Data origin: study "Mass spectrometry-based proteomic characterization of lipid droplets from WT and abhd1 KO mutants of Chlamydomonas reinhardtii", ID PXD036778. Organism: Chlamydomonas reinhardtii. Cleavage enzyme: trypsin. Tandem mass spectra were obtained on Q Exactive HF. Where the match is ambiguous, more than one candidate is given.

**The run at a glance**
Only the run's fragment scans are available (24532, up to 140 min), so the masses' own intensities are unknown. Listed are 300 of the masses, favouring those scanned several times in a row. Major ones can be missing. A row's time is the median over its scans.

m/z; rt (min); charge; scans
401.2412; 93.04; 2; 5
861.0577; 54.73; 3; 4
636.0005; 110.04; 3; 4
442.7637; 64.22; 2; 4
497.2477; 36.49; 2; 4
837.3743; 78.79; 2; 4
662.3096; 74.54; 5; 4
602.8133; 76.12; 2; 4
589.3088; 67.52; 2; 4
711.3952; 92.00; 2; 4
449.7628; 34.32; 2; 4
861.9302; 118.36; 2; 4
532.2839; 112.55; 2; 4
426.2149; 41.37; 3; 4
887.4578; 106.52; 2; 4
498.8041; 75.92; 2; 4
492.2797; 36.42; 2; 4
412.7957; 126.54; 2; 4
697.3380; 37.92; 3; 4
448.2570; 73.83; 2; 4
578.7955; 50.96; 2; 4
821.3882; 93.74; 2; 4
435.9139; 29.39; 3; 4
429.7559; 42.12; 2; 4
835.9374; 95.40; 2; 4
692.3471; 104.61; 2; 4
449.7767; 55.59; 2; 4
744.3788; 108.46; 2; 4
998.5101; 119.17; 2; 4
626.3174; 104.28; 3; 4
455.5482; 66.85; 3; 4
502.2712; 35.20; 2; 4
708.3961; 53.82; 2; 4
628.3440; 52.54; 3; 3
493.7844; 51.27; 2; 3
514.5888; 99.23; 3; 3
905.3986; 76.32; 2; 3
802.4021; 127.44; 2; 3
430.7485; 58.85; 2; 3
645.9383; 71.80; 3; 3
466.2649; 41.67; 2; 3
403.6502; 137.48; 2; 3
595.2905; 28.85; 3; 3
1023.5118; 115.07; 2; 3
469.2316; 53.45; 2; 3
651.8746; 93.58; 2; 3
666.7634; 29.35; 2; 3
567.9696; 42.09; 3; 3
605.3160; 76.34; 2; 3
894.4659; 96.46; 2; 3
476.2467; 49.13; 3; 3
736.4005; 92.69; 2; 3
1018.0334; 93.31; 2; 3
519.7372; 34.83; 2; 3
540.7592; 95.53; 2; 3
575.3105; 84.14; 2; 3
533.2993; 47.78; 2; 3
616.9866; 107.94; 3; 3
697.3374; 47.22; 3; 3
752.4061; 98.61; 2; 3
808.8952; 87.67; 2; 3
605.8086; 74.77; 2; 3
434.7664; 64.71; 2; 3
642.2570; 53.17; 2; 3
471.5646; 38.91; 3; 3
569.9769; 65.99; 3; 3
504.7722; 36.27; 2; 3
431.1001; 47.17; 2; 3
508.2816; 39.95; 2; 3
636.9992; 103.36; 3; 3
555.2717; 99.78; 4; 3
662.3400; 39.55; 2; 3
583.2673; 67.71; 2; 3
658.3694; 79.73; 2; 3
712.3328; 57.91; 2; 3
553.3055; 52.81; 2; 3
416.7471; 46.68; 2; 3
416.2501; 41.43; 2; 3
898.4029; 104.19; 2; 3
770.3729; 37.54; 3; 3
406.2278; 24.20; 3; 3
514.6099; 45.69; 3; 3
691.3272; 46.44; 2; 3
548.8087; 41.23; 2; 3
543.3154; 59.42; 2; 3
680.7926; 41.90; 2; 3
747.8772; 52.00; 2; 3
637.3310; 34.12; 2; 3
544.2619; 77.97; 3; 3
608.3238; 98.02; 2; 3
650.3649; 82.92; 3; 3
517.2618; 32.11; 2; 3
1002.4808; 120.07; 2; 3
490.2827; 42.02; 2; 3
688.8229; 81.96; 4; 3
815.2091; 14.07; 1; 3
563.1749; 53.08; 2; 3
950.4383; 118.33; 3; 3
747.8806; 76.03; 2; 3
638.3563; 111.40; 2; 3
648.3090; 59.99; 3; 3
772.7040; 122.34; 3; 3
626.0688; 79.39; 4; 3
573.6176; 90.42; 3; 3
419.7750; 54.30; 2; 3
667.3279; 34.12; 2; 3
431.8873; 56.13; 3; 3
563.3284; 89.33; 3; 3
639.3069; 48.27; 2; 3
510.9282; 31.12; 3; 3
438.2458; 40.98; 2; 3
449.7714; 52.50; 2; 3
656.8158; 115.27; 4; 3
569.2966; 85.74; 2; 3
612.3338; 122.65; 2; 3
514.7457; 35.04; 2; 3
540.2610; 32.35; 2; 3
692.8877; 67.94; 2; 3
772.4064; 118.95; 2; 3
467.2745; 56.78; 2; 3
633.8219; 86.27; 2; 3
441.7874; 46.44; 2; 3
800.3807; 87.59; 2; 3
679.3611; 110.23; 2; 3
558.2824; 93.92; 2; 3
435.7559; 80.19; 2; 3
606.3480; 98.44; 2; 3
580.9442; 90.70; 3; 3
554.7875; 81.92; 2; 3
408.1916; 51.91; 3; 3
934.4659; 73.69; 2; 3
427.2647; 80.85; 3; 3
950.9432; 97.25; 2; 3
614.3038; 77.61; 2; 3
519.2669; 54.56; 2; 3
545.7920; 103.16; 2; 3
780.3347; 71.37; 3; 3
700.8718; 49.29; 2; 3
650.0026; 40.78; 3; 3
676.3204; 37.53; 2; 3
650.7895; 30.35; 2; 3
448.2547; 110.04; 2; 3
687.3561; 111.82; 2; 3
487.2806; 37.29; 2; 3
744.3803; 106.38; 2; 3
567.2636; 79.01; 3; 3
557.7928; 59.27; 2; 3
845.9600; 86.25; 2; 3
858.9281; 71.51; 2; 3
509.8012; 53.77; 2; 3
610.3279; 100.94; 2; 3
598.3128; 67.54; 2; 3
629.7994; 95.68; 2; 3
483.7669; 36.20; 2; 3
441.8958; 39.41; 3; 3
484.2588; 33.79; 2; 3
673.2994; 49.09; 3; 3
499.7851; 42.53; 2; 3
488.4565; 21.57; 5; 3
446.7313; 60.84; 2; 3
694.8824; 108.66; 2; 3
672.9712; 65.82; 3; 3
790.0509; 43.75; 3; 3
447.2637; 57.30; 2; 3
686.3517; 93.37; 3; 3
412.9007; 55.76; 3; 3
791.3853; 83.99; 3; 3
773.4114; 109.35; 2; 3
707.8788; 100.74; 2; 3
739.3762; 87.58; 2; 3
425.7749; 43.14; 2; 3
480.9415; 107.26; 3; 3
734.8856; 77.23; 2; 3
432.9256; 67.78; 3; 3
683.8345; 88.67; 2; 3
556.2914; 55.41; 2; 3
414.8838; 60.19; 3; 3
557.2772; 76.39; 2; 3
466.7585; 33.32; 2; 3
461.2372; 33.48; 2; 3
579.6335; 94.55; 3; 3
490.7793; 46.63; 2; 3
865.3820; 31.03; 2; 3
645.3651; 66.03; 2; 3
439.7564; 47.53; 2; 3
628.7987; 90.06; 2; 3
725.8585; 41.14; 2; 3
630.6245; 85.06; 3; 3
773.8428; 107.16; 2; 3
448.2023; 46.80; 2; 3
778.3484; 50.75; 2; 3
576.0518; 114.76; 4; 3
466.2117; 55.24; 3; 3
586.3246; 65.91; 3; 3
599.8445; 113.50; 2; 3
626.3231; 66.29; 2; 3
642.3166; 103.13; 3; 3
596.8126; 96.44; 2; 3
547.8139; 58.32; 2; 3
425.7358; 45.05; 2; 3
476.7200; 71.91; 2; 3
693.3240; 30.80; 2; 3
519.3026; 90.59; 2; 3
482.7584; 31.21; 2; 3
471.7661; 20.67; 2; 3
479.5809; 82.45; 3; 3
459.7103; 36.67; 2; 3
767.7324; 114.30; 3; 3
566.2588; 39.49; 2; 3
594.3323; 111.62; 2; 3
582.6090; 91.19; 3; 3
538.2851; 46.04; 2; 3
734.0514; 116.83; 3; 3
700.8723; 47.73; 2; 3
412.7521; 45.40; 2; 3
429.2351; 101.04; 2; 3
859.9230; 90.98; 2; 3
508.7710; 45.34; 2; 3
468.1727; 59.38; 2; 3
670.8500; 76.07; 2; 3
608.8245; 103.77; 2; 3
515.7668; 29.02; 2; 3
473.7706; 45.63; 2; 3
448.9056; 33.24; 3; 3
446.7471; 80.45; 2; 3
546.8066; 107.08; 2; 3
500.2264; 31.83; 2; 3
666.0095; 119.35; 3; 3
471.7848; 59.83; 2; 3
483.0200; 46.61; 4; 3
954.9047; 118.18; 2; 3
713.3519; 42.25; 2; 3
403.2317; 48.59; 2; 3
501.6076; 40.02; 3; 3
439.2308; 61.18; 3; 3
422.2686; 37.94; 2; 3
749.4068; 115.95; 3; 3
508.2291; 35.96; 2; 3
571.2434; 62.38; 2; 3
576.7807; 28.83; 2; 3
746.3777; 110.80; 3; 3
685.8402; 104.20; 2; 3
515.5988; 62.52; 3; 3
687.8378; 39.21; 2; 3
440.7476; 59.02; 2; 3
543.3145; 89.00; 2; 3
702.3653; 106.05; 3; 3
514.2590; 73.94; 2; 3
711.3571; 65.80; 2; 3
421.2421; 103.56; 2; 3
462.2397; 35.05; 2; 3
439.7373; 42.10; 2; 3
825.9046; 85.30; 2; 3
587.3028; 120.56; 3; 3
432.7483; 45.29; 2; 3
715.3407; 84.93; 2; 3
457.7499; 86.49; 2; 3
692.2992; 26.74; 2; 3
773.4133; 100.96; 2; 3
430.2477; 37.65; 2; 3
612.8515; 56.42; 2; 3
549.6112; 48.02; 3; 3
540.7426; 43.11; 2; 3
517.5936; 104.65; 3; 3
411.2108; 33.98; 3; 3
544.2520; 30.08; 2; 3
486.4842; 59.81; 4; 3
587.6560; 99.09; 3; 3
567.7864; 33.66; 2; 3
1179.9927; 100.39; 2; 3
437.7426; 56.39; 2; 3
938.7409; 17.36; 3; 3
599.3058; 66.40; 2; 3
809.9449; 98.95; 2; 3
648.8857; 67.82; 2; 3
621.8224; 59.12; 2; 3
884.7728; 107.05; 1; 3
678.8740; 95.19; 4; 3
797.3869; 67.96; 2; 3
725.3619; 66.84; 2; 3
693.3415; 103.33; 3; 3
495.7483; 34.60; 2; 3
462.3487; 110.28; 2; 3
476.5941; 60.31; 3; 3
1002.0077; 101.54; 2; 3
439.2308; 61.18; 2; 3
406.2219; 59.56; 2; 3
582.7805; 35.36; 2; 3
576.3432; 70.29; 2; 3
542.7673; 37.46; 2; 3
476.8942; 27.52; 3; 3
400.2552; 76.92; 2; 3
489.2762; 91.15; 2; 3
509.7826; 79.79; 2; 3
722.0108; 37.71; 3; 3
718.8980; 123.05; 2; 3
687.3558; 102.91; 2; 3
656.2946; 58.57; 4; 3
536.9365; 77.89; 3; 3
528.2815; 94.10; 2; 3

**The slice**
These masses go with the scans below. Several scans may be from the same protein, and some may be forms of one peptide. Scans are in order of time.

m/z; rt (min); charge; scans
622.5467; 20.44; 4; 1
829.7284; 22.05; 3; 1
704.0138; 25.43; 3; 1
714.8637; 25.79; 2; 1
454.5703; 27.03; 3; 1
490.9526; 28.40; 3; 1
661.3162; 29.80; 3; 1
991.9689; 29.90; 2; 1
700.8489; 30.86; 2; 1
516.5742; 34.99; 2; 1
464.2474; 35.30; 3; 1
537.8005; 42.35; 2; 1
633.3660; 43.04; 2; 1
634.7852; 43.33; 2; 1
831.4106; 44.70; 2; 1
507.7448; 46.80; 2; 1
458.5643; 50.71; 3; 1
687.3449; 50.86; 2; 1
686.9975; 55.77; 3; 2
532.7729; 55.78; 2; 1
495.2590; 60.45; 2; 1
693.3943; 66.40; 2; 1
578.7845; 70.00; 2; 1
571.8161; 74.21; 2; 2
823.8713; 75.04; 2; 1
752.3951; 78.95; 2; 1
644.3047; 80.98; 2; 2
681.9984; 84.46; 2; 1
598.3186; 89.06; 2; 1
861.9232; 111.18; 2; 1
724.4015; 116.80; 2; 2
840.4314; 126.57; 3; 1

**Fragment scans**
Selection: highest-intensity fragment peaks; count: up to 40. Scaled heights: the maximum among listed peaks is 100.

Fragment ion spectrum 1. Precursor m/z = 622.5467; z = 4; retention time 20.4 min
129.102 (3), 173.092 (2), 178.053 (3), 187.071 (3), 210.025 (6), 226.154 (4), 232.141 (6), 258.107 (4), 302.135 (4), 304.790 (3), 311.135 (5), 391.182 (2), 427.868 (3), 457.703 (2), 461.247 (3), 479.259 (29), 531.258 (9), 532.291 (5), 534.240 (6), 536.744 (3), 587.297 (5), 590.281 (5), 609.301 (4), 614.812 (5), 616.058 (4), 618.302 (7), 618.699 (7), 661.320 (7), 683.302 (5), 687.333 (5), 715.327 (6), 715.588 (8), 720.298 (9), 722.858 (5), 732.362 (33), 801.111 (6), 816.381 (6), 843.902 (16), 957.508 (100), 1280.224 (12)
Plausible peptides:
- EGAAGEASKDGAAGSAAEPKAEAGGATR: 0.90
Protein: J domain-containing protein (CHLRE_06g260350v5, A0A2K3DMQ4)
Matched peaks: internal AT (173.092); b2 (187.071); internal PK (226.154); b3 (258.107); b4-H2O (311.135); y5 (461.247); y10++ (479.259); y6 (532.291); y13++ (614.812); y7 (661.320); y8-NH3 (715.327); y8 (732.362); y19++ (843.902); y10 (957.508)

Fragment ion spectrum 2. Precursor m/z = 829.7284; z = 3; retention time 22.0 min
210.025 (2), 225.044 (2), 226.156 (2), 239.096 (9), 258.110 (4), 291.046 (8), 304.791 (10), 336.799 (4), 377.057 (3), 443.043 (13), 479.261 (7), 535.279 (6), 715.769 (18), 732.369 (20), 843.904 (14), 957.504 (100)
The same neutral mass as scan 1, in a different charge state, but 2 min later. The peaks in common include that scan's b3, y8, y10, y10++ and y19++.
Plausible peptides:
- EGAAGEASKDGAAGSAAEPKAEAGGATR: 0.60
Protein: J domain-containing protein (CHLRE_06g260350v5, A0A2K3DMQ4), if the peptide is right
Matched peaks: internal PK (226.156); b3 (258.110); y10++ (479.261); y8 (732.369); y19++ (843.904); y10 (957.504)

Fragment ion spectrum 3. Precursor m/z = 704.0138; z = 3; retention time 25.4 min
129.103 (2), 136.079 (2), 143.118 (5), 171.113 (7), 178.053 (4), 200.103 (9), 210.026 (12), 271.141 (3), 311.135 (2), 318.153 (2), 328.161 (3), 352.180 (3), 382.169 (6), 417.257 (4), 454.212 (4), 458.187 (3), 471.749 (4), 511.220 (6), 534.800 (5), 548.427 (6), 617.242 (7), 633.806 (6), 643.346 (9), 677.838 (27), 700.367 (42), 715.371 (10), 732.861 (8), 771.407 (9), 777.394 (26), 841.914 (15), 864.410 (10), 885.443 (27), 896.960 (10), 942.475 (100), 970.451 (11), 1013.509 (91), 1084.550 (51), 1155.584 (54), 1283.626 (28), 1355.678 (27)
Plausible peptides:
- VAEEQAQAQAAAGGGAGPEGGRK: 0.98
Protein: Putative sphingomylinase (SM, Q0ZAI8)
Matched peaks: y1-H2O (129.103); a2 (143.118); b2 (171.113); internal QA (200.103); internal AQA (271.141); internal QAQ (328.161); y4 (417.257); internal AEEQ (458.187); y11++ (471.749); y15-NH3++ (633.806); y6 (643.346); y16++ (677.838); y7 (700.367); y17-H2O++ (732.861); y8 (771.407); y18++ (777.394); y10 (885.443); y11 (942.475); y21++ (970.451); y12 (1013.509); y13 (1084.550); y14 (1155.584); y15 (1283.626)

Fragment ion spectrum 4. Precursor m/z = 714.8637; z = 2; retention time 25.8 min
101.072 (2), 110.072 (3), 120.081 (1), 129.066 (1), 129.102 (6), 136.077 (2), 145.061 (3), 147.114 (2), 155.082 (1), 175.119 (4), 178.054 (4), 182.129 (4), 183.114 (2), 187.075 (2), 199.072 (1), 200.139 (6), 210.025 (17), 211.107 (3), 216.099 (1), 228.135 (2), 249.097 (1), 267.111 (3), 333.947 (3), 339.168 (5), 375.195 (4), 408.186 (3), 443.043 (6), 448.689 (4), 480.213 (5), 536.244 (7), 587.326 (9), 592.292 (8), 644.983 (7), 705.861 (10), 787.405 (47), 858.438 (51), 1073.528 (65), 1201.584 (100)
Plausible peptides:
- QVQSQAAEQAAAAR: 0.90
Protein: Uncharacterized protein (CHLRE_12g500400v5, A0A2K3D3B3)
Matched peaks: a1 (101.072); y1 (175.119); a2 (200.139); b2-NH3 (211.107); internal QS (216.099); b2 (228.135); b3-NH3 (339.168); y6 (587.326); y12-H2O++ (592.292); prec-H2O++ (705.861); y8 (787.405); y9 (858.438); y11 (1073.528); y12 (1201.584)

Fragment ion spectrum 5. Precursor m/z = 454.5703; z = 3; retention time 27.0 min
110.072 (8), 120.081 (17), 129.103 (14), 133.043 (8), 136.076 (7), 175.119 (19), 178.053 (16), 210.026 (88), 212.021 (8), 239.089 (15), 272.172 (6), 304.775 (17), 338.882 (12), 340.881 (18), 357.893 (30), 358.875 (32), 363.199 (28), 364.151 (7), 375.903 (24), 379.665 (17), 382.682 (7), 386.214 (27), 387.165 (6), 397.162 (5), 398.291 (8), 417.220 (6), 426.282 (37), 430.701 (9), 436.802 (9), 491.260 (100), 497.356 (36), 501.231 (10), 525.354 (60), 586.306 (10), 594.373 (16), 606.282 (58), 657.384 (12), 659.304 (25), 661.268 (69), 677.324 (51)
Plausible peptides:
- GRVLVC[+57.0215]ADGATSR: 0.99
Protein: FAD-binding domain-containing protein (CHLRE_16g690431v5, A8JAG1)
Matched peaks: C(cam) immonium (133.043); y1 (175.119); y3 (363.199); a4 (398.291); b4 (426.282); y5 (491.260); a5 (497.356); b5 (525.354); y6 (606.282); y7-H2O (659.304); y7 (677.324)

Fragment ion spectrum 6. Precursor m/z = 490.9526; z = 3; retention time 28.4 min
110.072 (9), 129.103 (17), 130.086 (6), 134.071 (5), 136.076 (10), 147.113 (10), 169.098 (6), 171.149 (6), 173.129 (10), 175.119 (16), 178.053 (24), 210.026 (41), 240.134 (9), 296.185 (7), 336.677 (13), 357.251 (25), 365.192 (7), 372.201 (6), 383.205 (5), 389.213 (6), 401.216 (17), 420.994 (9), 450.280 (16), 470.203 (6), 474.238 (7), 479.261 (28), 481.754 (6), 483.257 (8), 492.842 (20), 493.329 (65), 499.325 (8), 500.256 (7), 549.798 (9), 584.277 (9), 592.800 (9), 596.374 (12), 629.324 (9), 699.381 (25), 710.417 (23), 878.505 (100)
Plausible peptides:
- AAPPKQPAGGPAAPIK: 0.90
Protein: Uncharacterized protein (CHLRE_03g170350v5, A0A2K3DX15)
Matched peaks: y1-H2O (129.103); y1-NH3 (130.086); y1 (147.113); b3 (240.134); y3 (357.251); b9-NH3++ (401.216); y5 (499.325); y6 (596.374); y8 (710.417); y10 (878.505)

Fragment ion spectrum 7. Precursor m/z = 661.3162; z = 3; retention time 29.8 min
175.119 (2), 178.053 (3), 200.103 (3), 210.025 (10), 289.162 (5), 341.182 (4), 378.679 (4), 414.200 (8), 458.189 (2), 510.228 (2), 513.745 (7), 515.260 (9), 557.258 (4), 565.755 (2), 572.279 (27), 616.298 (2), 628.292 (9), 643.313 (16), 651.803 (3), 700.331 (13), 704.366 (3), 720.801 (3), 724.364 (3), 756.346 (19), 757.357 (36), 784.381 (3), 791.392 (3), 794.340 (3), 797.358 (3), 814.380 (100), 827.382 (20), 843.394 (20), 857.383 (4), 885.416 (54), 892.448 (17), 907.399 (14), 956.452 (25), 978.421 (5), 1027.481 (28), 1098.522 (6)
Compared with scan 3, the neutral mass is about 128.09 Da lighter. Shifted by that mass: scan 3's y4 to 289.162 (y3 here), y6 to 515.260 (y5 here), y7 to 572.279 (y6 here), y8 to 643.313 (y7 here), y10 to 757.357 (y9 here).
Plausible peptides:
- VAEEQAQAQAAAGGGAGPEGGR: 0.99
Protein: Putative sphingomylinase (SM, Q0ZAI8)
Matched peaks: y1 (175.119); internal QA (200.103); y3 (289.162); internal AEEQ (458.189); y5 (515.260); b5 (557.258); y6 (572.279); b6 (628.292); y7 (643.313); y8 (700.331); b7 (756.346); y9 (757.357); y10-NH3 (797.358); y10 (814.380); b8 (827.382); y11 (885.416); y12 (956.452); y13 (1027.481)

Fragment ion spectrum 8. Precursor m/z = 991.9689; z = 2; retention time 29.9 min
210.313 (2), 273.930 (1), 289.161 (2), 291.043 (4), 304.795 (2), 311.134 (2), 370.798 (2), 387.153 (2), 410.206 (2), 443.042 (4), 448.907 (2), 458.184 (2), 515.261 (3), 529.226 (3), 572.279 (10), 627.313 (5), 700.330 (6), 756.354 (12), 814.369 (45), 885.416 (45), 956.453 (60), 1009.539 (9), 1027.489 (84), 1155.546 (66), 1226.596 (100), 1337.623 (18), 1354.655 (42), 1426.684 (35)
Plausible peptides:
- VAEEQAQAQAAAGGGAGPEGGR isolated at M+1: 0.99
Protein: Putative sphingomylinase (SM, Q0ZAI8)
Matched peaks: y3 (289.161); internal EEQ (387.153); internal AEEQ (458.184); y5 (515.261); y6 (572.279); y8 (700.330); b7 (756.354); y10 (814.369); y11 (885.416); y12 (956.453); y13 (1027.489); y14 (1155.546); y15 (1226.596); y16-NH3 (1337.623); y16 (1354.655)

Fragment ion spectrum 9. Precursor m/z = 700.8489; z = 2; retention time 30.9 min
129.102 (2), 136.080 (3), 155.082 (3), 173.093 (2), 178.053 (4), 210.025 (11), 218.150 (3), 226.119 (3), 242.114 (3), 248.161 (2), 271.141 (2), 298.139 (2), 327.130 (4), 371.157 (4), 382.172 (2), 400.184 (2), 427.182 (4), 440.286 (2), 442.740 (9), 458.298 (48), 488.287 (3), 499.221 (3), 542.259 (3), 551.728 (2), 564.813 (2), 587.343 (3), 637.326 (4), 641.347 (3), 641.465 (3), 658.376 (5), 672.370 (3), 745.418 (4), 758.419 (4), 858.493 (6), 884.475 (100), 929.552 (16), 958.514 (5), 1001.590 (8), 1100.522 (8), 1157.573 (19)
Plausible peptides:
- ATAGSEPEAEPLTK: 0.99
Protein: Heme oxygenase (CHLRE_11g467753v5, A0A2K3D7X1)
Matched peaks: y1-H2O (129.102); b2-H2O (155.082); b2 (173.093); b3-H2O (226.119); y2 (248.161); internal PEA (298.139); internal GSEP (371.157); internal EPEA (427.182); y4-H2O (440.286); y8++ (442.740); y4 (458.298); b6-H2O (499.221); y10-NH3++ (542.259); y5 (587.343); internal PEAEPL (637.326); y6-NH3 (641.347); y6 (658.376); y8 (884.475); y11 (1157.573)

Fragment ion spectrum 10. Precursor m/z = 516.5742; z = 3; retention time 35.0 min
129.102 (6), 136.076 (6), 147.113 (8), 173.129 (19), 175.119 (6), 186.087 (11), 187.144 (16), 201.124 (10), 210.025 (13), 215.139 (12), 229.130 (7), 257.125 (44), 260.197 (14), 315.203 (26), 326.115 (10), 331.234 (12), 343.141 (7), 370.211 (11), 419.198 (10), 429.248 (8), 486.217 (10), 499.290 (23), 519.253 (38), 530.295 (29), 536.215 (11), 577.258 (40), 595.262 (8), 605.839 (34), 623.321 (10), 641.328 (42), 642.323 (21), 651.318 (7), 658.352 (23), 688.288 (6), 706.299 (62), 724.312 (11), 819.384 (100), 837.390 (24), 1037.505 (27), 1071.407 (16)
Plausible peptides:
- SLLEHDRADYTNN: 0.90
Protein: Uncharacterized protein (CHLRE_14g614350v5, A8JAP8)
Matched peaks: Y immonium (136.076); a2 (173.129); b2 (201.124); b9++ (519.253); b11++ (651.318); b9 (1037.505)

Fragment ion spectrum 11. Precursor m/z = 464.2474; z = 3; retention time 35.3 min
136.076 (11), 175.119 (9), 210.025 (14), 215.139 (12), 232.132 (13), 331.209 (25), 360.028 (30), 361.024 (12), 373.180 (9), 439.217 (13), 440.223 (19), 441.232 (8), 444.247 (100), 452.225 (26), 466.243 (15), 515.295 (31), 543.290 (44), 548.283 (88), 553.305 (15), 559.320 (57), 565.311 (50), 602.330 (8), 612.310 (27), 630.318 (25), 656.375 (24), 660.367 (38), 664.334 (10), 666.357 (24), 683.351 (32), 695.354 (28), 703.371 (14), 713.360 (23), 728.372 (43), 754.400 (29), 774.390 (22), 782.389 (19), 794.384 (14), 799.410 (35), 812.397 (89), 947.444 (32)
Plausible peptides:
- RTEGVSTTDIVGR: 0.99
Protein: ethanolamine-phosphate cytidylyltransferase (ECT, Q84JV7)
Matched peaks: y1 (175.119); y3 (331.209); a5 (515.295); b5 (543.290); y5 (559.320); b6-H2O (612.310); b6 (630.318); y6 (660.367); b7-H2O (713.360); b9 (947.444)

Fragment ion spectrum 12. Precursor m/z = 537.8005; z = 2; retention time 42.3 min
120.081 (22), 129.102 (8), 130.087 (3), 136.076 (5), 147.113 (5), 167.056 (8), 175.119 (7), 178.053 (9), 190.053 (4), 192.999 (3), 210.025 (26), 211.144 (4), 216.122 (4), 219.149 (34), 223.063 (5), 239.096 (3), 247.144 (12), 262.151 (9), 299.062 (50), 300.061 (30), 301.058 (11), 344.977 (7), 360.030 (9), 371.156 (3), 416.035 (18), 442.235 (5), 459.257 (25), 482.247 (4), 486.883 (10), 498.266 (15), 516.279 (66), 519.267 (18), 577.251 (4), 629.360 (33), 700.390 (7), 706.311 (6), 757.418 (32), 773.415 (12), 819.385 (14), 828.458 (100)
Plausible peptides:
- FVAGAIGPTNK: 0.99
Protein: methionine synthase (CHLRE_06g250902v5, A0A2K3DLZ7)
Matched peaks: F immonium (120.081); y1-H2O (129.102); y1-NH3 (130.087); y1 (147.113); a2 (219.149); b2 (247.144); y4-NH3 (442.235); y4 (459.257); y5-H2O (498.266); y5 (516.279); y6 (629.360); y8 (757.418); y9 (828.458)

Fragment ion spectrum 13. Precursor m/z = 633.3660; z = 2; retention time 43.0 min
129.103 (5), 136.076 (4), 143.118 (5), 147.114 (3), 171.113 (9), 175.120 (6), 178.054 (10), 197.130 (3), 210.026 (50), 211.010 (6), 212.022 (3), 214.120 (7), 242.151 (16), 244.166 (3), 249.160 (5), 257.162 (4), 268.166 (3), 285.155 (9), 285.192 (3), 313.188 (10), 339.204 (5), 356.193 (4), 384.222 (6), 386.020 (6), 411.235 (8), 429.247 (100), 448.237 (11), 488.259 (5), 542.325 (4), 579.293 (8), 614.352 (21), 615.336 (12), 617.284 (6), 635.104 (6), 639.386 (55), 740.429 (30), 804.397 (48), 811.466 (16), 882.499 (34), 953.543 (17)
Plausible peptides:
- AVAAAAATPLPGAGK: 0.99
Protein: Uncharacterized protein (CHLRE_07g349850v5, A0A2K3DL96)
Matched peaks: y1-H2O (129.103); a2 (143.118); y1 (147.114); b2 (171.113); internal AAA (214.120); b3 (242.151); y3-H2O (257.162); internal LPG (268.166); internal AAAA (285.155); a4 (285.192); b4 (313.188); internal LPGA (339.204); b5 (384.222); y5 (429.247); y6 (542.325); y7 (639.386); y8 (740.429); y9 (811.466); y10 (882.499); y11 (953.543)

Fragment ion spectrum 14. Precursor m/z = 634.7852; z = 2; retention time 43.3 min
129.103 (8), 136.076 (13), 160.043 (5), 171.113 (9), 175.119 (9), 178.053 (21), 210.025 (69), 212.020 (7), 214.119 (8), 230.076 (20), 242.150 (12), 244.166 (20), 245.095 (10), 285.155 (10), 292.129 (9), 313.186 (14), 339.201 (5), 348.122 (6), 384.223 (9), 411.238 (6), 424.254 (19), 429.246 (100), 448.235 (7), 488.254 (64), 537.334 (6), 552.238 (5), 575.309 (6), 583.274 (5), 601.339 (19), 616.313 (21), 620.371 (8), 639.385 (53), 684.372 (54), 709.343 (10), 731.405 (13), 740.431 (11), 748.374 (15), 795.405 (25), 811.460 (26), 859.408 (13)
Plausible peptides:
- DNYQM[+15.9949]LPM[+15.9949]PK: 0.99
Protein: FAD-binding domain-containing protein (CHLRE_16g690431v5, A8JAG1)
Matched peaks: y1-H2O (129.103); Y immonium (136.076); b2 (230.076); y2 (244.166); y4-CH4SO (424.254); y4 (488.254); y5 (601.339); y6-CH4SO (684.372); y6 (748.374); y7-NH3 (859.408)
Likely interfering peptide: AVAAAAATPLPGAGK/2 at m/z 633.37, with b2 (171.113); b3 (242.150); b4 (313.186); b5 (384.223); y5 (429.246); y7 (639.385); y8 (740.431)

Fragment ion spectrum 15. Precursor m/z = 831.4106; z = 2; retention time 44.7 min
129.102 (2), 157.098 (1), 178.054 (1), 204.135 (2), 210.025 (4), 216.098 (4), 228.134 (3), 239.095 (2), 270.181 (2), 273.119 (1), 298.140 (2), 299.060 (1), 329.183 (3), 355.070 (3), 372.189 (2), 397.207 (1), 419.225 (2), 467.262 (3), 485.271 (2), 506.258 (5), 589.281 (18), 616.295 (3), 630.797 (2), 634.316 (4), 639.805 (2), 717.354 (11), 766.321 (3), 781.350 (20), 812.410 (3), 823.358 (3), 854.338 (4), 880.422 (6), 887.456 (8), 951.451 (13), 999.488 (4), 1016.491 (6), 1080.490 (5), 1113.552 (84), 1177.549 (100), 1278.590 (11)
Plausible peptides:
- GVINTPEAVM[+15.9949]QSSQGK: 0.99
Protein: J domain-containing protein (CHLRE_06g260350v5, A0A2K3DMQ4)
Matched peaks: a2 (129.102); b2 (157.098); y2 (204.135); internal NT (216.098); internal IN (228.134); b3 (270.181); internal SQG (273.119); internal PEA (298.140); internal INT (329.183); internal PEAV (397.207); y4 (419.225); b5-H2O (467.262); b5 (485.271); y5 (506.258); y11++ (589.281); y12-H2O++ (630.797); y6 (634.316); y12++ (639.805); y7-CH4SO (717.354); y7 (781.350); y8 (880.422); y9-CH4SO (887.456); y9 (951.451); y10 (1080.490); y11-CH4SO (1113.552); y11 (1177.549); y12 (1278.590)

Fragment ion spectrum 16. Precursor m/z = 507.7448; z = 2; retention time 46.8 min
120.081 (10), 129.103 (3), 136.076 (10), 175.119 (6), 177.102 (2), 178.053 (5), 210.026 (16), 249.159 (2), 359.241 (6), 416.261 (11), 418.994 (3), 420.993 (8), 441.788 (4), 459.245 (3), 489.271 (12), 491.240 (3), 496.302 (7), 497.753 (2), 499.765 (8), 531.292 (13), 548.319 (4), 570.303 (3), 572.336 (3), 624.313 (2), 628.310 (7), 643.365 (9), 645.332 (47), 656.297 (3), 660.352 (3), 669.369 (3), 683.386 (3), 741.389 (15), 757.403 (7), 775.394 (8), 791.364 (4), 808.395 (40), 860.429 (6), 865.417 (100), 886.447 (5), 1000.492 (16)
Plausible peptides:
- FGYNDQLR isolated at M+2: 0.90
Protein: EF-hand domain-containing protein (CHLRE_08g375200v5, A0A2K3DHN4)
Matched peaks: F immonium (120.081); Y immonium (136.076); y1 (175.119); a2 (177.102); y3 (416.261); y4 (531.292); y5-NH3 (628.310); y5 (645.332); y6-NH3 (791.364); y6 (808.395); y7 (865.417)

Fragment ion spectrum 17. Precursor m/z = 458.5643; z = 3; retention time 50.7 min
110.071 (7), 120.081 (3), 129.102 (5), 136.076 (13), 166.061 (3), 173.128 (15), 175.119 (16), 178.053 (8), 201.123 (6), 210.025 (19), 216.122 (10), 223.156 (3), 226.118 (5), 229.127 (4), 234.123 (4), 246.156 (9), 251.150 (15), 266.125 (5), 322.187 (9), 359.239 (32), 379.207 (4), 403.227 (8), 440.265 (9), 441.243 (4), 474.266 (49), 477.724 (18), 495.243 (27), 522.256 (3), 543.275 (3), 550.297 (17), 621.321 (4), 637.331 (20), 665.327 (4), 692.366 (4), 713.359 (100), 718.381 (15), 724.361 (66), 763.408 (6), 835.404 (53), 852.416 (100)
Plausible peptides:
- DGVLHQSYDIAR: 0.99
Protein: Uncharacterized protein (CHLRE_16g680454v5, A8JAB9)
Matched peaks: H immonium (110.071); Y immonium (136.076); y1 (175.119); internal LH-CO (223.156); y2-NH3 (229.127); y2 (246.156); internal LH (251.150); internal HQ (266.125); y3 (359.239); internal LHQ (379.207); y4 (474.266); y8++ (495.243); y9-NH3++ (543.275); y11-NH3++ (621.321); y5 (637.331); y6 (724.361); y7 (852.416)

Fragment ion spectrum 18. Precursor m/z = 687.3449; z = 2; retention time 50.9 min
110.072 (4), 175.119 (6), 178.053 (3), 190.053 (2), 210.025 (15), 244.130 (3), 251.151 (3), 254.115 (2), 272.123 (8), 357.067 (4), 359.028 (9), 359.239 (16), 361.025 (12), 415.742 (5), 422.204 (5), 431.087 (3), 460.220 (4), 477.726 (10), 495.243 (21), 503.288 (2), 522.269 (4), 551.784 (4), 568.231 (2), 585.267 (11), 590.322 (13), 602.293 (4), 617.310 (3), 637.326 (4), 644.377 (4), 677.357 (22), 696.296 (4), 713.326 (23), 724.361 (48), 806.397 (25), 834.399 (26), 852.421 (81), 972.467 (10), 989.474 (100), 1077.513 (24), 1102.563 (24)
The same neutral mass as scan 17, in a different charge state and at about the same time. Recurring here: scan 17's y1, y3, y5, y6, y7 and y8++.
Plausible peptides:
- DGVLHQSYDIAR: 0.99
Protein: Uncharacterized protein (CHLRE_16g680454v5, A8JAB9)
Matched peaks: H immonium (110.072); y1 (175.119); a3 (244.130); internal LH (251.151); b3-H2O (254.115); b3 (272.123); y3 (359.239); y8++ (495.243); b5 (522.269); y9++ (551.784); y5 (637.326); y6 (724.361); y7 (852.421); y8 (989.474); y9 (1102.563)

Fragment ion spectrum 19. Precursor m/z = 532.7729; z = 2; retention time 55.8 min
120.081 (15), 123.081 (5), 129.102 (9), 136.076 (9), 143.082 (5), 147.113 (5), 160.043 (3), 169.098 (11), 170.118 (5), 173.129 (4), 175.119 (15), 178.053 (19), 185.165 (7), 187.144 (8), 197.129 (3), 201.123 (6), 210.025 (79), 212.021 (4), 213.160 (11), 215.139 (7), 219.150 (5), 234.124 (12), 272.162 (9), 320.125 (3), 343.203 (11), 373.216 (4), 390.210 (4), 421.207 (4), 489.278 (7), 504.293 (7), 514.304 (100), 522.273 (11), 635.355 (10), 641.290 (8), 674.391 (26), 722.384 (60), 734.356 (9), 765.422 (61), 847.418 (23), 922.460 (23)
Plausible peptides:
- AAAESLLAM[+31.9898]R: 0.85
Protein: FAD-binding domain-containing protein (CHLRE_16g690431v5, A8JAG1)
Matched peaks: b2 (143.082); y1 (175.119); y4 (522.273); y5 (635.355); y6 (722.384); y8 (922.460)

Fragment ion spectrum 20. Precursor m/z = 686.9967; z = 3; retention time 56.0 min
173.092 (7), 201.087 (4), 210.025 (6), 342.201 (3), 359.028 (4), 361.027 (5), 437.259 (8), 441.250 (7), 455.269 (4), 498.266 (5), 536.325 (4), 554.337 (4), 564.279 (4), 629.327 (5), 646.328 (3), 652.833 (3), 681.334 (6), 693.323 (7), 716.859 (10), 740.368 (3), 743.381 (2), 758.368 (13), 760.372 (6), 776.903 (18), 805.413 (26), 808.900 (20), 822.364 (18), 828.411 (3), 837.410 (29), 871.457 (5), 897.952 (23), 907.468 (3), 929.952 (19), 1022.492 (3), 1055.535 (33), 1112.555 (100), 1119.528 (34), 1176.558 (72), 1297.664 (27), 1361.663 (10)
Plausible peptides:
- AEGGAGPSAGKGPSIEELM[+15.9949]ER: 0.99
Protein: J domain-containing protein (CHLRE_06g260350v5, A0A2K3DMQ4)
Matched peaks: a2 (173.092); b2 (201.087); internal PSAGKG (498.266); y4 (564.279); y5-CH4SO (629.327); y11++ (652.833); y12++ (681.334); y5 (693.323); y13++ (716.859); y6-CH4SO (758.368); y14++ (760.372); y15-CH4SO++ (776.903); y16-CH4SO++ (805.413); y15++ (808.900); y6 (822.364); y16-H2O++ (828.411); y16++ (837.410); y19-CH4SO++ (897.952); y19++ (929.952); y9-CH4SO (1055.535); y10-CH4SO (1112.555); y9 (1119.528); y10 (1176.558); y12-CH4SO (1297.664); y12 (1361.663)

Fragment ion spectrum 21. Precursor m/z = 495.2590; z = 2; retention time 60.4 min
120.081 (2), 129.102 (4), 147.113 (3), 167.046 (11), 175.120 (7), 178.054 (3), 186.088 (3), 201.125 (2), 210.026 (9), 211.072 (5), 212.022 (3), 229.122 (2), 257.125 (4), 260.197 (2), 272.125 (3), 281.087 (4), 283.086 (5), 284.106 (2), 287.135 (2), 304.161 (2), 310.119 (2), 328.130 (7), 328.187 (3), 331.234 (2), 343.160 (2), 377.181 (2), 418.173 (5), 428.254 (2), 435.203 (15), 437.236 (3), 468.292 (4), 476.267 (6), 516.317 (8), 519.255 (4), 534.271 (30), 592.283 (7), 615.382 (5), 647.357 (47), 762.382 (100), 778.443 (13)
Plausible peptides:
- AGVDLVMER: 0.99
Protein: DnaJ-like protein (CHLRE_17g701500v5, A0A2K3CNY6)
Matched peaks: y1 (175.120); internal GVD (272.125); y2-NH3 (287.135); y2 (304.161); internal VDL (328.187); b4 (343.160); y3-NH3 (418.173); y3 (435.203); y4 (534.271); y5 (647.357); y6 (762.382)

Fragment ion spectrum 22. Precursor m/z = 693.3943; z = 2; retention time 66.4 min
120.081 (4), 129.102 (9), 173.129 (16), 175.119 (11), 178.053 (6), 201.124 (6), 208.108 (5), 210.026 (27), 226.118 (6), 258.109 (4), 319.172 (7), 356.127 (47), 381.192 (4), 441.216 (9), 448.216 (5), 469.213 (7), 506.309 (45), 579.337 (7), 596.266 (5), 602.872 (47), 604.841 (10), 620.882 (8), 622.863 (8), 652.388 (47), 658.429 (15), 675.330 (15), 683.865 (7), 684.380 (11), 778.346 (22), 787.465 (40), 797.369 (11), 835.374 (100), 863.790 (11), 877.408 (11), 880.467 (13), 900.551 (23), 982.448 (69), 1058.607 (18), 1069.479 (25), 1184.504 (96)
Plausible peptides:
- QPM[+15.9949]LLEAVNKVK: 0.90
Protein: Peroxisomal biogenesis factor 11 (CHLRE_06g263300v5, A0A2K3DMT5)
Matched peaks: y1-H2O (129.102); b2-H2O (208.108); b2 (226.118); b3-NH3 (356.127); b4-NH3 (469.213); y6 (658.429); prec-H2O++ (684.380); y7 (787.465); b8-H2O (880.467); y8 (900.551)

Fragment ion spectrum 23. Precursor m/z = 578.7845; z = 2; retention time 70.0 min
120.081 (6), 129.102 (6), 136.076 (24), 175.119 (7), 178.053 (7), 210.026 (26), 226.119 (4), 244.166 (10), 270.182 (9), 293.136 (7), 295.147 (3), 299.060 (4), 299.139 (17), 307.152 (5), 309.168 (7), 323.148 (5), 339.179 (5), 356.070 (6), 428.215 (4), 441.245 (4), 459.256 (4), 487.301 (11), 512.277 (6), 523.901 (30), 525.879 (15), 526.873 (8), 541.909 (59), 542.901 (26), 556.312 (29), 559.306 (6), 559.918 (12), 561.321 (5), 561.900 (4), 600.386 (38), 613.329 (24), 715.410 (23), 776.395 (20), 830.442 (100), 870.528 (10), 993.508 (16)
Plausible peptides:
- YYDDIAQLR: 0.98
Protein: Acyl-coenzyme A oxidase (CHLRE_05g232002v5, A0A2K3DRX6)
Matched peaks: Y immonium (136.076); y1 (175.119); a2 (299.139); internal DIAQ (428.215); y4 (487.301); y5 (600.386); y6 (715.410); y7 (830.442); y8 (993.508)

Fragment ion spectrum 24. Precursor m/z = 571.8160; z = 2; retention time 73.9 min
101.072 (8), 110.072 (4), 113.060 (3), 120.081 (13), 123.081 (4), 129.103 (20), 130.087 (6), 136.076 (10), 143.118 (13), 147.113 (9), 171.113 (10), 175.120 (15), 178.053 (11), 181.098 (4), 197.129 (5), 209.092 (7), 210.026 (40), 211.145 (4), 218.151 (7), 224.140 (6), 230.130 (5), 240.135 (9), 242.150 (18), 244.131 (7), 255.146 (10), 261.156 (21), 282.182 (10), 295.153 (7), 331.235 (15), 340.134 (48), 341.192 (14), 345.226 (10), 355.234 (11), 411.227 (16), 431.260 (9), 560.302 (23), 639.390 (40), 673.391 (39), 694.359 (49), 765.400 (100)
Plausible peptides:
- QPMLLEAVNK: 0.99
Protein: Peroxisomal biogenesis factor 11 (CHLRE_06g263300v5, A0A2K3DMT5)
Matched peaks: a1 (101.072); y1-H2O (129.103); y1-NH3 (130.087); internal AV-CO (143.118); y1 (147.113); internal AV (171.113); b2-NH3 (209.092); y2-NH3 (244.131); y2 (261.156); b3-NH3 (340.134); y4 (431.260); y5 (560.302); y6 (673.391); b6-H2O (694.359); b7-H2O (765.400)

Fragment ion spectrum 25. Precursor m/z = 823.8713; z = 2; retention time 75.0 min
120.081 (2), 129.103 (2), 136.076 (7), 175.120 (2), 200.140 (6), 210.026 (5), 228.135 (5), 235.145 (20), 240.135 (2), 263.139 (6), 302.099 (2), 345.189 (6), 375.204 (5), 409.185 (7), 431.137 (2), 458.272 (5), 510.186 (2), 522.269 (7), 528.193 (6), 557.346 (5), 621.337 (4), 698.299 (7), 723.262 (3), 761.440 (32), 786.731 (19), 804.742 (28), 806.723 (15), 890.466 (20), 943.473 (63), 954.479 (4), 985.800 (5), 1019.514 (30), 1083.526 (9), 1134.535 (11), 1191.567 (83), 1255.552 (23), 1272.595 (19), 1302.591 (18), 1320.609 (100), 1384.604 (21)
Plausible peptides:
- YVEGDEEGFVISM[+15.9949]R: 0.99
Protein: J domain-containing protein (CHLRE_06g260350v5, A0A2K3DMQ4)
Matched peaks: F immonium (120.081); Y immonium (136.076); y1 (175.120); a2 (235.145); b2 (263.139); y3-CH4SO (345.189); y3 (409.185); y4-CH4SO (458.272); y4 (522.269); y5 (621.337); y8 (954.479); y9-CH4SO (1019.514); y9 (1083.526); y10-CH4SO (1134.535); y11-CH4SO (1191.567); y11 (1255.552); y12-CH4SO (1320.609); y12 (1384.604)

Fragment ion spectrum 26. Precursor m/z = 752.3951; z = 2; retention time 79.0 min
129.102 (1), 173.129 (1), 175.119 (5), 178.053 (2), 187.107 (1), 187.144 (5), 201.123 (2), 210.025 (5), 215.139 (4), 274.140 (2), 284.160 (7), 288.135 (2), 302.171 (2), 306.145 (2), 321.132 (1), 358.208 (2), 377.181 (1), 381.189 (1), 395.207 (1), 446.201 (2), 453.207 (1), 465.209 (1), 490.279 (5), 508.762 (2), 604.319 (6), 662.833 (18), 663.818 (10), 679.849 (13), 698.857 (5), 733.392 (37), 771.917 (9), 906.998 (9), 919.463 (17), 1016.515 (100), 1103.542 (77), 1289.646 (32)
Plausible peptides:
- TLSVSPSVENPAFR: 0.99
Protein: methionine synthase (CHLRE_06g250902v5, A0A2K3DLZ7)
Matched peaks: internal LS-CO (173.129); y1 (175.119); internal SV (187.107); a2 (187.144); internal LS (201.123); b2 (215.139); internal SVS (274.140); b3-H2O (284.160); b3 (302.171); y4 (490.279); y9++ (508.762); y5 (604.319); y8 (919.463); y9 (1016.515); y10 (1103.542); y12 (1289.646)

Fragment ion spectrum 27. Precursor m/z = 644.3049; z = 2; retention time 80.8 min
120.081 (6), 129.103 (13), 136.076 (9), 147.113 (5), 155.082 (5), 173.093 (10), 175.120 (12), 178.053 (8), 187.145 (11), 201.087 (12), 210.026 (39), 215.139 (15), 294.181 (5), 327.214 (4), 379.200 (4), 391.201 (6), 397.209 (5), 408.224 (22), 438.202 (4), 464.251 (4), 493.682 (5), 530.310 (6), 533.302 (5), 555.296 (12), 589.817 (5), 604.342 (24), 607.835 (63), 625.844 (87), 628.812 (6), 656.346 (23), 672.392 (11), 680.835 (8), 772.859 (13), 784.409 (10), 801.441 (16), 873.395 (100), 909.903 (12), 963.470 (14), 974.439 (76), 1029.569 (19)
Plausible peptides:
- EALTGC[+57.0215]TFNFK: 0.99
Protein: DnaJ-like protein (CHLRE_17g701500v5, A0A2K3CNY6)
Matched peaks: F immonium (120.081); y1-H2O (129.103); y1 (147.113); a2 (173.093); b2 (201.087); y2 (294.181); y3-NH3 (391.201); b4-H2O (397.209); y3 (408.224); y4 (555.296); y5 (656.346); y7 (873.395); y8 (974.439)

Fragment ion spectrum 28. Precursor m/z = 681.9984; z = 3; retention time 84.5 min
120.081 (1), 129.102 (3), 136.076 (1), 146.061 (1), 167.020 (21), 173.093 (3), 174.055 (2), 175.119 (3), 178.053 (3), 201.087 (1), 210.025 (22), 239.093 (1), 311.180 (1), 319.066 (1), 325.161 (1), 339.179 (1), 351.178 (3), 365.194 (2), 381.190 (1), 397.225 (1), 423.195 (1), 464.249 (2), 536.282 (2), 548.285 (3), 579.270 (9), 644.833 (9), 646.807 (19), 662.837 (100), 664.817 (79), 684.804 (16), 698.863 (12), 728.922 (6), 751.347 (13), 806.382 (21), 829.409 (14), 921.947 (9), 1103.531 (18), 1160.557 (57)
Plausible peptides:
- AEGGAGPSAGKGPSIEELMER isolated at M+1: 0.90
Protein: J domain-containing protein (CHLRE_06g260350v5, A0A2K3DMQ4)
Matched peaks: a2 (173.093); y1 (175.119); b2 (201.087); y4 (548.285); y11++ (644.833); y12-NH3++ (664.817); y6 (806.382); y16++ (829.409); y19++ (921.947); y9 (1103.531); y10 (1160.557)

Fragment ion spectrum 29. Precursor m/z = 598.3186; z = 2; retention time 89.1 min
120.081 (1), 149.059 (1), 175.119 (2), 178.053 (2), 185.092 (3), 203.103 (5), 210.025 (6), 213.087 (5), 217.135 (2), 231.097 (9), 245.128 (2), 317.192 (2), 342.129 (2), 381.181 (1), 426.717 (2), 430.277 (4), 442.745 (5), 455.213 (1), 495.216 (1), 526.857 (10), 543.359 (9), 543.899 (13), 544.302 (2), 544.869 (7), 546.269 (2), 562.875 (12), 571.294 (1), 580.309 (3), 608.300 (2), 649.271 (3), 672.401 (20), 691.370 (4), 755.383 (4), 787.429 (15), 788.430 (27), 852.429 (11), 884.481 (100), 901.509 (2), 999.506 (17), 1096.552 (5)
Plausible peptides:
- VPDPDELLAAR: 0.99
Protein: ABC transporter domain-containing protein (CHLRE_11g467597v5, A0A2K3D7F0)
Matched peaks: y1 (175.119); internal PD-CO (185.092); internal PD (213.087); y3 (317.192); internal PDE (342.129); y4 (430.277); y8++ (442.745); internal PDEL (455.213); y5 (543.359); y6 (672.401); y7 (787.429); y8 (884.481); y9 (999.506); y10 (1096.552)

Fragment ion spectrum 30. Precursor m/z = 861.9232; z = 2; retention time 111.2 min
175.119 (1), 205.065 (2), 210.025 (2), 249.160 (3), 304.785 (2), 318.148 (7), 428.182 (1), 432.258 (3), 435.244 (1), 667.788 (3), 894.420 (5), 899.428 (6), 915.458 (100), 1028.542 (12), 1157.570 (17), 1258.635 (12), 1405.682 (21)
Plausible peptides:
- M[+15.9949]GLFTELPSPSDVSAR: 0.99
Protein: ethanolamine-phosphate cytidylyltransferase (ECT, Q84JV7)
Matched peaks: y1 (175.119); b2 (205.065); b3 (318.148); y4 (432.258); y9 (915.458); y10 (1028.542); y11 (1157.570); y12 (1258.635)

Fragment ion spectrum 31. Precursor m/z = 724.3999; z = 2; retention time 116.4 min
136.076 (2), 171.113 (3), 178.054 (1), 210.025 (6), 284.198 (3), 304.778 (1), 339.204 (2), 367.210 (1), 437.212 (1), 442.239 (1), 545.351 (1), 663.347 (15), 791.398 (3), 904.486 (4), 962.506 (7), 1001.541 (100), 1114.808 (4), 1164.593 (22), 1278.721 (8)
Plausible peptides:
- AVLYPLQPLYDR: 0.99
Protein: EF-hand domain-containing protein (CHLRE_08g375200v5, A0A2K3DHN4)
Matched peaks: Y immonium (136.076); b2 (171.113); b3 (284.198); internal PLQ (339.204); y5 (663.347); y6 (791.398); y7 (904.486); y8 (1001.541); y9 (1164.593)

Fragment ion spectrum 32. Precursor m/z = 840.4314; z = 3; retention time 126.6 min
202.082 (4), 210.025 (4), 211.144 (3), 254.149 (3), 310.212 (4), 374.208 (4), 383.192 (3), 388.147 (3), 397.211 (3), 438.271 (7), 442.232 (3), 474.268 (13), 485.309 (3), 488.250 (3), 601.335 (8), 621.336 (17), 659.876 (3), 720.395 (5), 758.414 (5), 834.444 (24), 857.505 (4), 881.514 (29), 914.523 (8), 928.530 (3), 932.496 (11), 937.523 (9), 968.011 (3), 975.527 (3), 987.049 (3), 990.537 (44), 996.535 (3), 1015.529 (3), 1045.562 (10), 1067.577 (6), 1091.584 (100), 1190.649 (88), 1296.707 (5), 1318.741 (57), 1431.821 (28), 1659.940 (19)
Plausible peptides:
- NSADC[+57.0215]VNVDLLKVTGVNVFPTTR: 0.99
Protein: Flagellar associated protein (CHLRE_02g081050v5, A0A2K3E0J7)
Matched peaks: b2 (202.082); b4 (388.147); internal NVDL (442.232); y4 (474.268); y5 (621.336); y12++ (659.876); y6 (720.395); y7 (834.444); y9 (990.537); y10 (1091.584); y11 (1190.649); y12 (1318.741); y13 (1431.821); y15 (1659.940)

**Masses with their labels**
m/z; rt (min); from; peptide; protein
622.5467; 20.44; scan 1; EGAAGEASKDGAAGSAAEPKAEAGGATR; J domain-containing protein (A0A2K3DMQ4)
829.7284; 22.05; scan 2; EGAAGEASKDGAAGSAAEPKAEAGGATR (uncertain); J domain-containing protein (A0A2K3DMQ4), if the peptide is right
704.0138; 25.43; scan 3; VAEEQAQAQAAAGGGAGPEGGRK; Putative sphingomylinase (Q0ZAI8)
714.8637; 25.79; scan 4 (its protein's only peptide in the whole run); QVQSQAAEQAAAAR; Uncharacterized protein (A0A2K3D3B3) (rests on one peptide)
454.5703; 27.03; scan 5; GRVLVC[+57.0215]ADGATSR; FAD-binding domain-containing protein (A8JAG1)
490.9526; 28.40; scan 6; AAPPKQPAGGPAAPIK; Uncharacterized protein (A0A2K3DX15)
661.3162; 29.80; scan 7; VAEEQAQAQAAAGGGAGPEGGR; Putative sphingomylinase (Q0ZAI8)
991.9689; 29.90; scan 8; VAEEQAQAQAAAGGGAGPEGGR isolated at M+1; Putative sphingomylinase (Q0ZAI8)
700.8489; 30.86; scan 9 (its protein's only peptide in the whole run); ATAGSEPEAEPLTK; Heme oxygenase (A0A2K3D7X1) (rests on one peptide)
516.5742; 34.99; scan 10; SLLEHDRADYTNN; Uncharacterized protein (A8JAP8)
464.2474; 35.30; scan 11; RTEGVSTTDIVGR; ECT
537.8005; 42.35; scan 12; FVAGAIGPTNK; methionine synthase (A0A2K3DLZ7)
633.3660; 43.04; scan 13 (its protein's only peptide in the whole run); AVAAAAATPLPGAGK; Uncharacterized protein (A0A2K3DL96) (rests on one peptide)
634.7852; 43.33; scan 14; DNYQM[+15.9949]LPM[+15.9949]PK; FAD-binding domain-containing protein (A8JAG1)
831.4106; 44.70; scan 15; GVINTPEAVM[+15.9949]QSSQGK; J domain-containing protein (A0A2K3DMQ4)
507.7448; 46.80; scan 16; FGYNDQLR isolated at M+2; EF-hand domain-containing protein (A0A2K3DHN4)
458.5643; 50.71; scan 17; DGVLHQSYDIAR; Uncharacterized protein (A8JAB9)
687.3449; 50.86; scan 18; DGVLHQSYDIAR; Uncharacterized protein (A8JAB9)
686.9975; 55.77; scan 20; AEGGAGPSAGKGPSIEELM[+15.9949]ER; J domain-containing protein (A0A2K3DMQ4)
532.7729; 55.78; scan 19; AAAESLLAM[+31.9898]R; FAD-binding domain-containing protein (A8JAG1)
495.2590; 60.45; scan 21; AGVDLVMER; DnaJ-like protein (A0A2K3CNY6)
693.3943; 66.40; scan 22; QPM[+15.9949]LLEAVNKVK; Peroxisomal biogenesis factor 11 (A0A2K3DMT5)
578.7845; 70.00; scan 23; YYDDIAQLR; Acyl-coenzyme A oxidase (A0A2K3DRX6)
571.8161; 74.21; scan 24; QPMLLEAVNK; Peroxisomal biogenesis factor 11 (A0A2K3DMT5)
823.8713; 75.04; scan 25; YVEGDEEGFVISM[+15.9949]R; J domain-containing protein (A0A2K3DMQ4)
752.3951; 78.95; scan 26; TLSVSPSVENPAFR; methionine synthase (A0A2K3DLZ7)
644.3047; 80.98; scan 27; EALTGC[+57.0215]TFNFK; DnaJ-like protein (A0A2K3CNY6)
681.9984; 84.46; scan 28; AEGGAGPSAGKGPSIEELMER isolated at M+1; J domain-containing protein (A0A2K3DMQ4)
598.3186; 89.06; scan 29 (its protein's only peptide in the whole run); VPDPDELLAAR; ABC transporter domain-containing protein (A0A2K3D7F0) (rests on one peptide)
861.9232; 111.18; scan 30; M[+15.9949]GLFTELPSPSDVSAR; ECT
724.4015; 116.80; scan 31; AVLYPLQPLYDR; EF-hand domain-containing protein (A0A2K3DHN4)
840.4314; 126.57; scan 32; NSADC[+57.0215]VNVDLLKVTGVNVFPTTR; Flagellar associated protein (A0A2K3E0J7)

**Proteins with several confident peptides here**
- Scans 1, 15, 20, 25 and 28: 4 peptides of J domain-containing protein (CHLRE_06g260350v5, A0A2K3DMQ4). These scans cover residues 107-122, 295-308, 398-425 and 436-456 of its 563 residues. Scan 2 may belong here too.
- Scans 3, 7 and 8: 2 peptides of Putative sphingomylinase (SM, Q0ZAI8). These scans cover residues 502-524 of its 530 residues.
- Scans 5, 14 and 19: 3 peptides of FAD-binding domain-containing protein (CHLRE_16g690431v5, A8JAG1). These scans cover residues 211-223, 375-384 and 485-494 of its 494 residues.
- Scans 11 and 30: 2 peptides of ethanolamine-phosphate cytidylyltransferase (ECT, Q84JV7). These scans cover residues 193-205 and 390-405 of its 443 residues.
- Scans 12 and 26: 2 peptides of methionine synthase (CHLRE_06g250902v5, A0A2K3DLZ7). These scans cover residues 199-223 of its 2453 residues.
- Scans 16 and 31: 2 peptides of EF-hand domain-containing protein (CHLRE_08g375200v5, A0A2K3DHN4). These scans cover residues 168-179 and 277-284 of its 828 residues.
- Scans 21 and 27: 2 peptides of DnaJ-like protein (CHLRE_17g701500v5, A0A2K3CNY6). These scans cover residues 293-301 and 307-317 of its 450 residues.
- Scans 22 and 24: 2 peptides of Peroxisomal biogenesis factor 11 (CHLRE_06g263300v5, A0A2K3DMT5). These scans cover residues 80-91 of its 234 residues.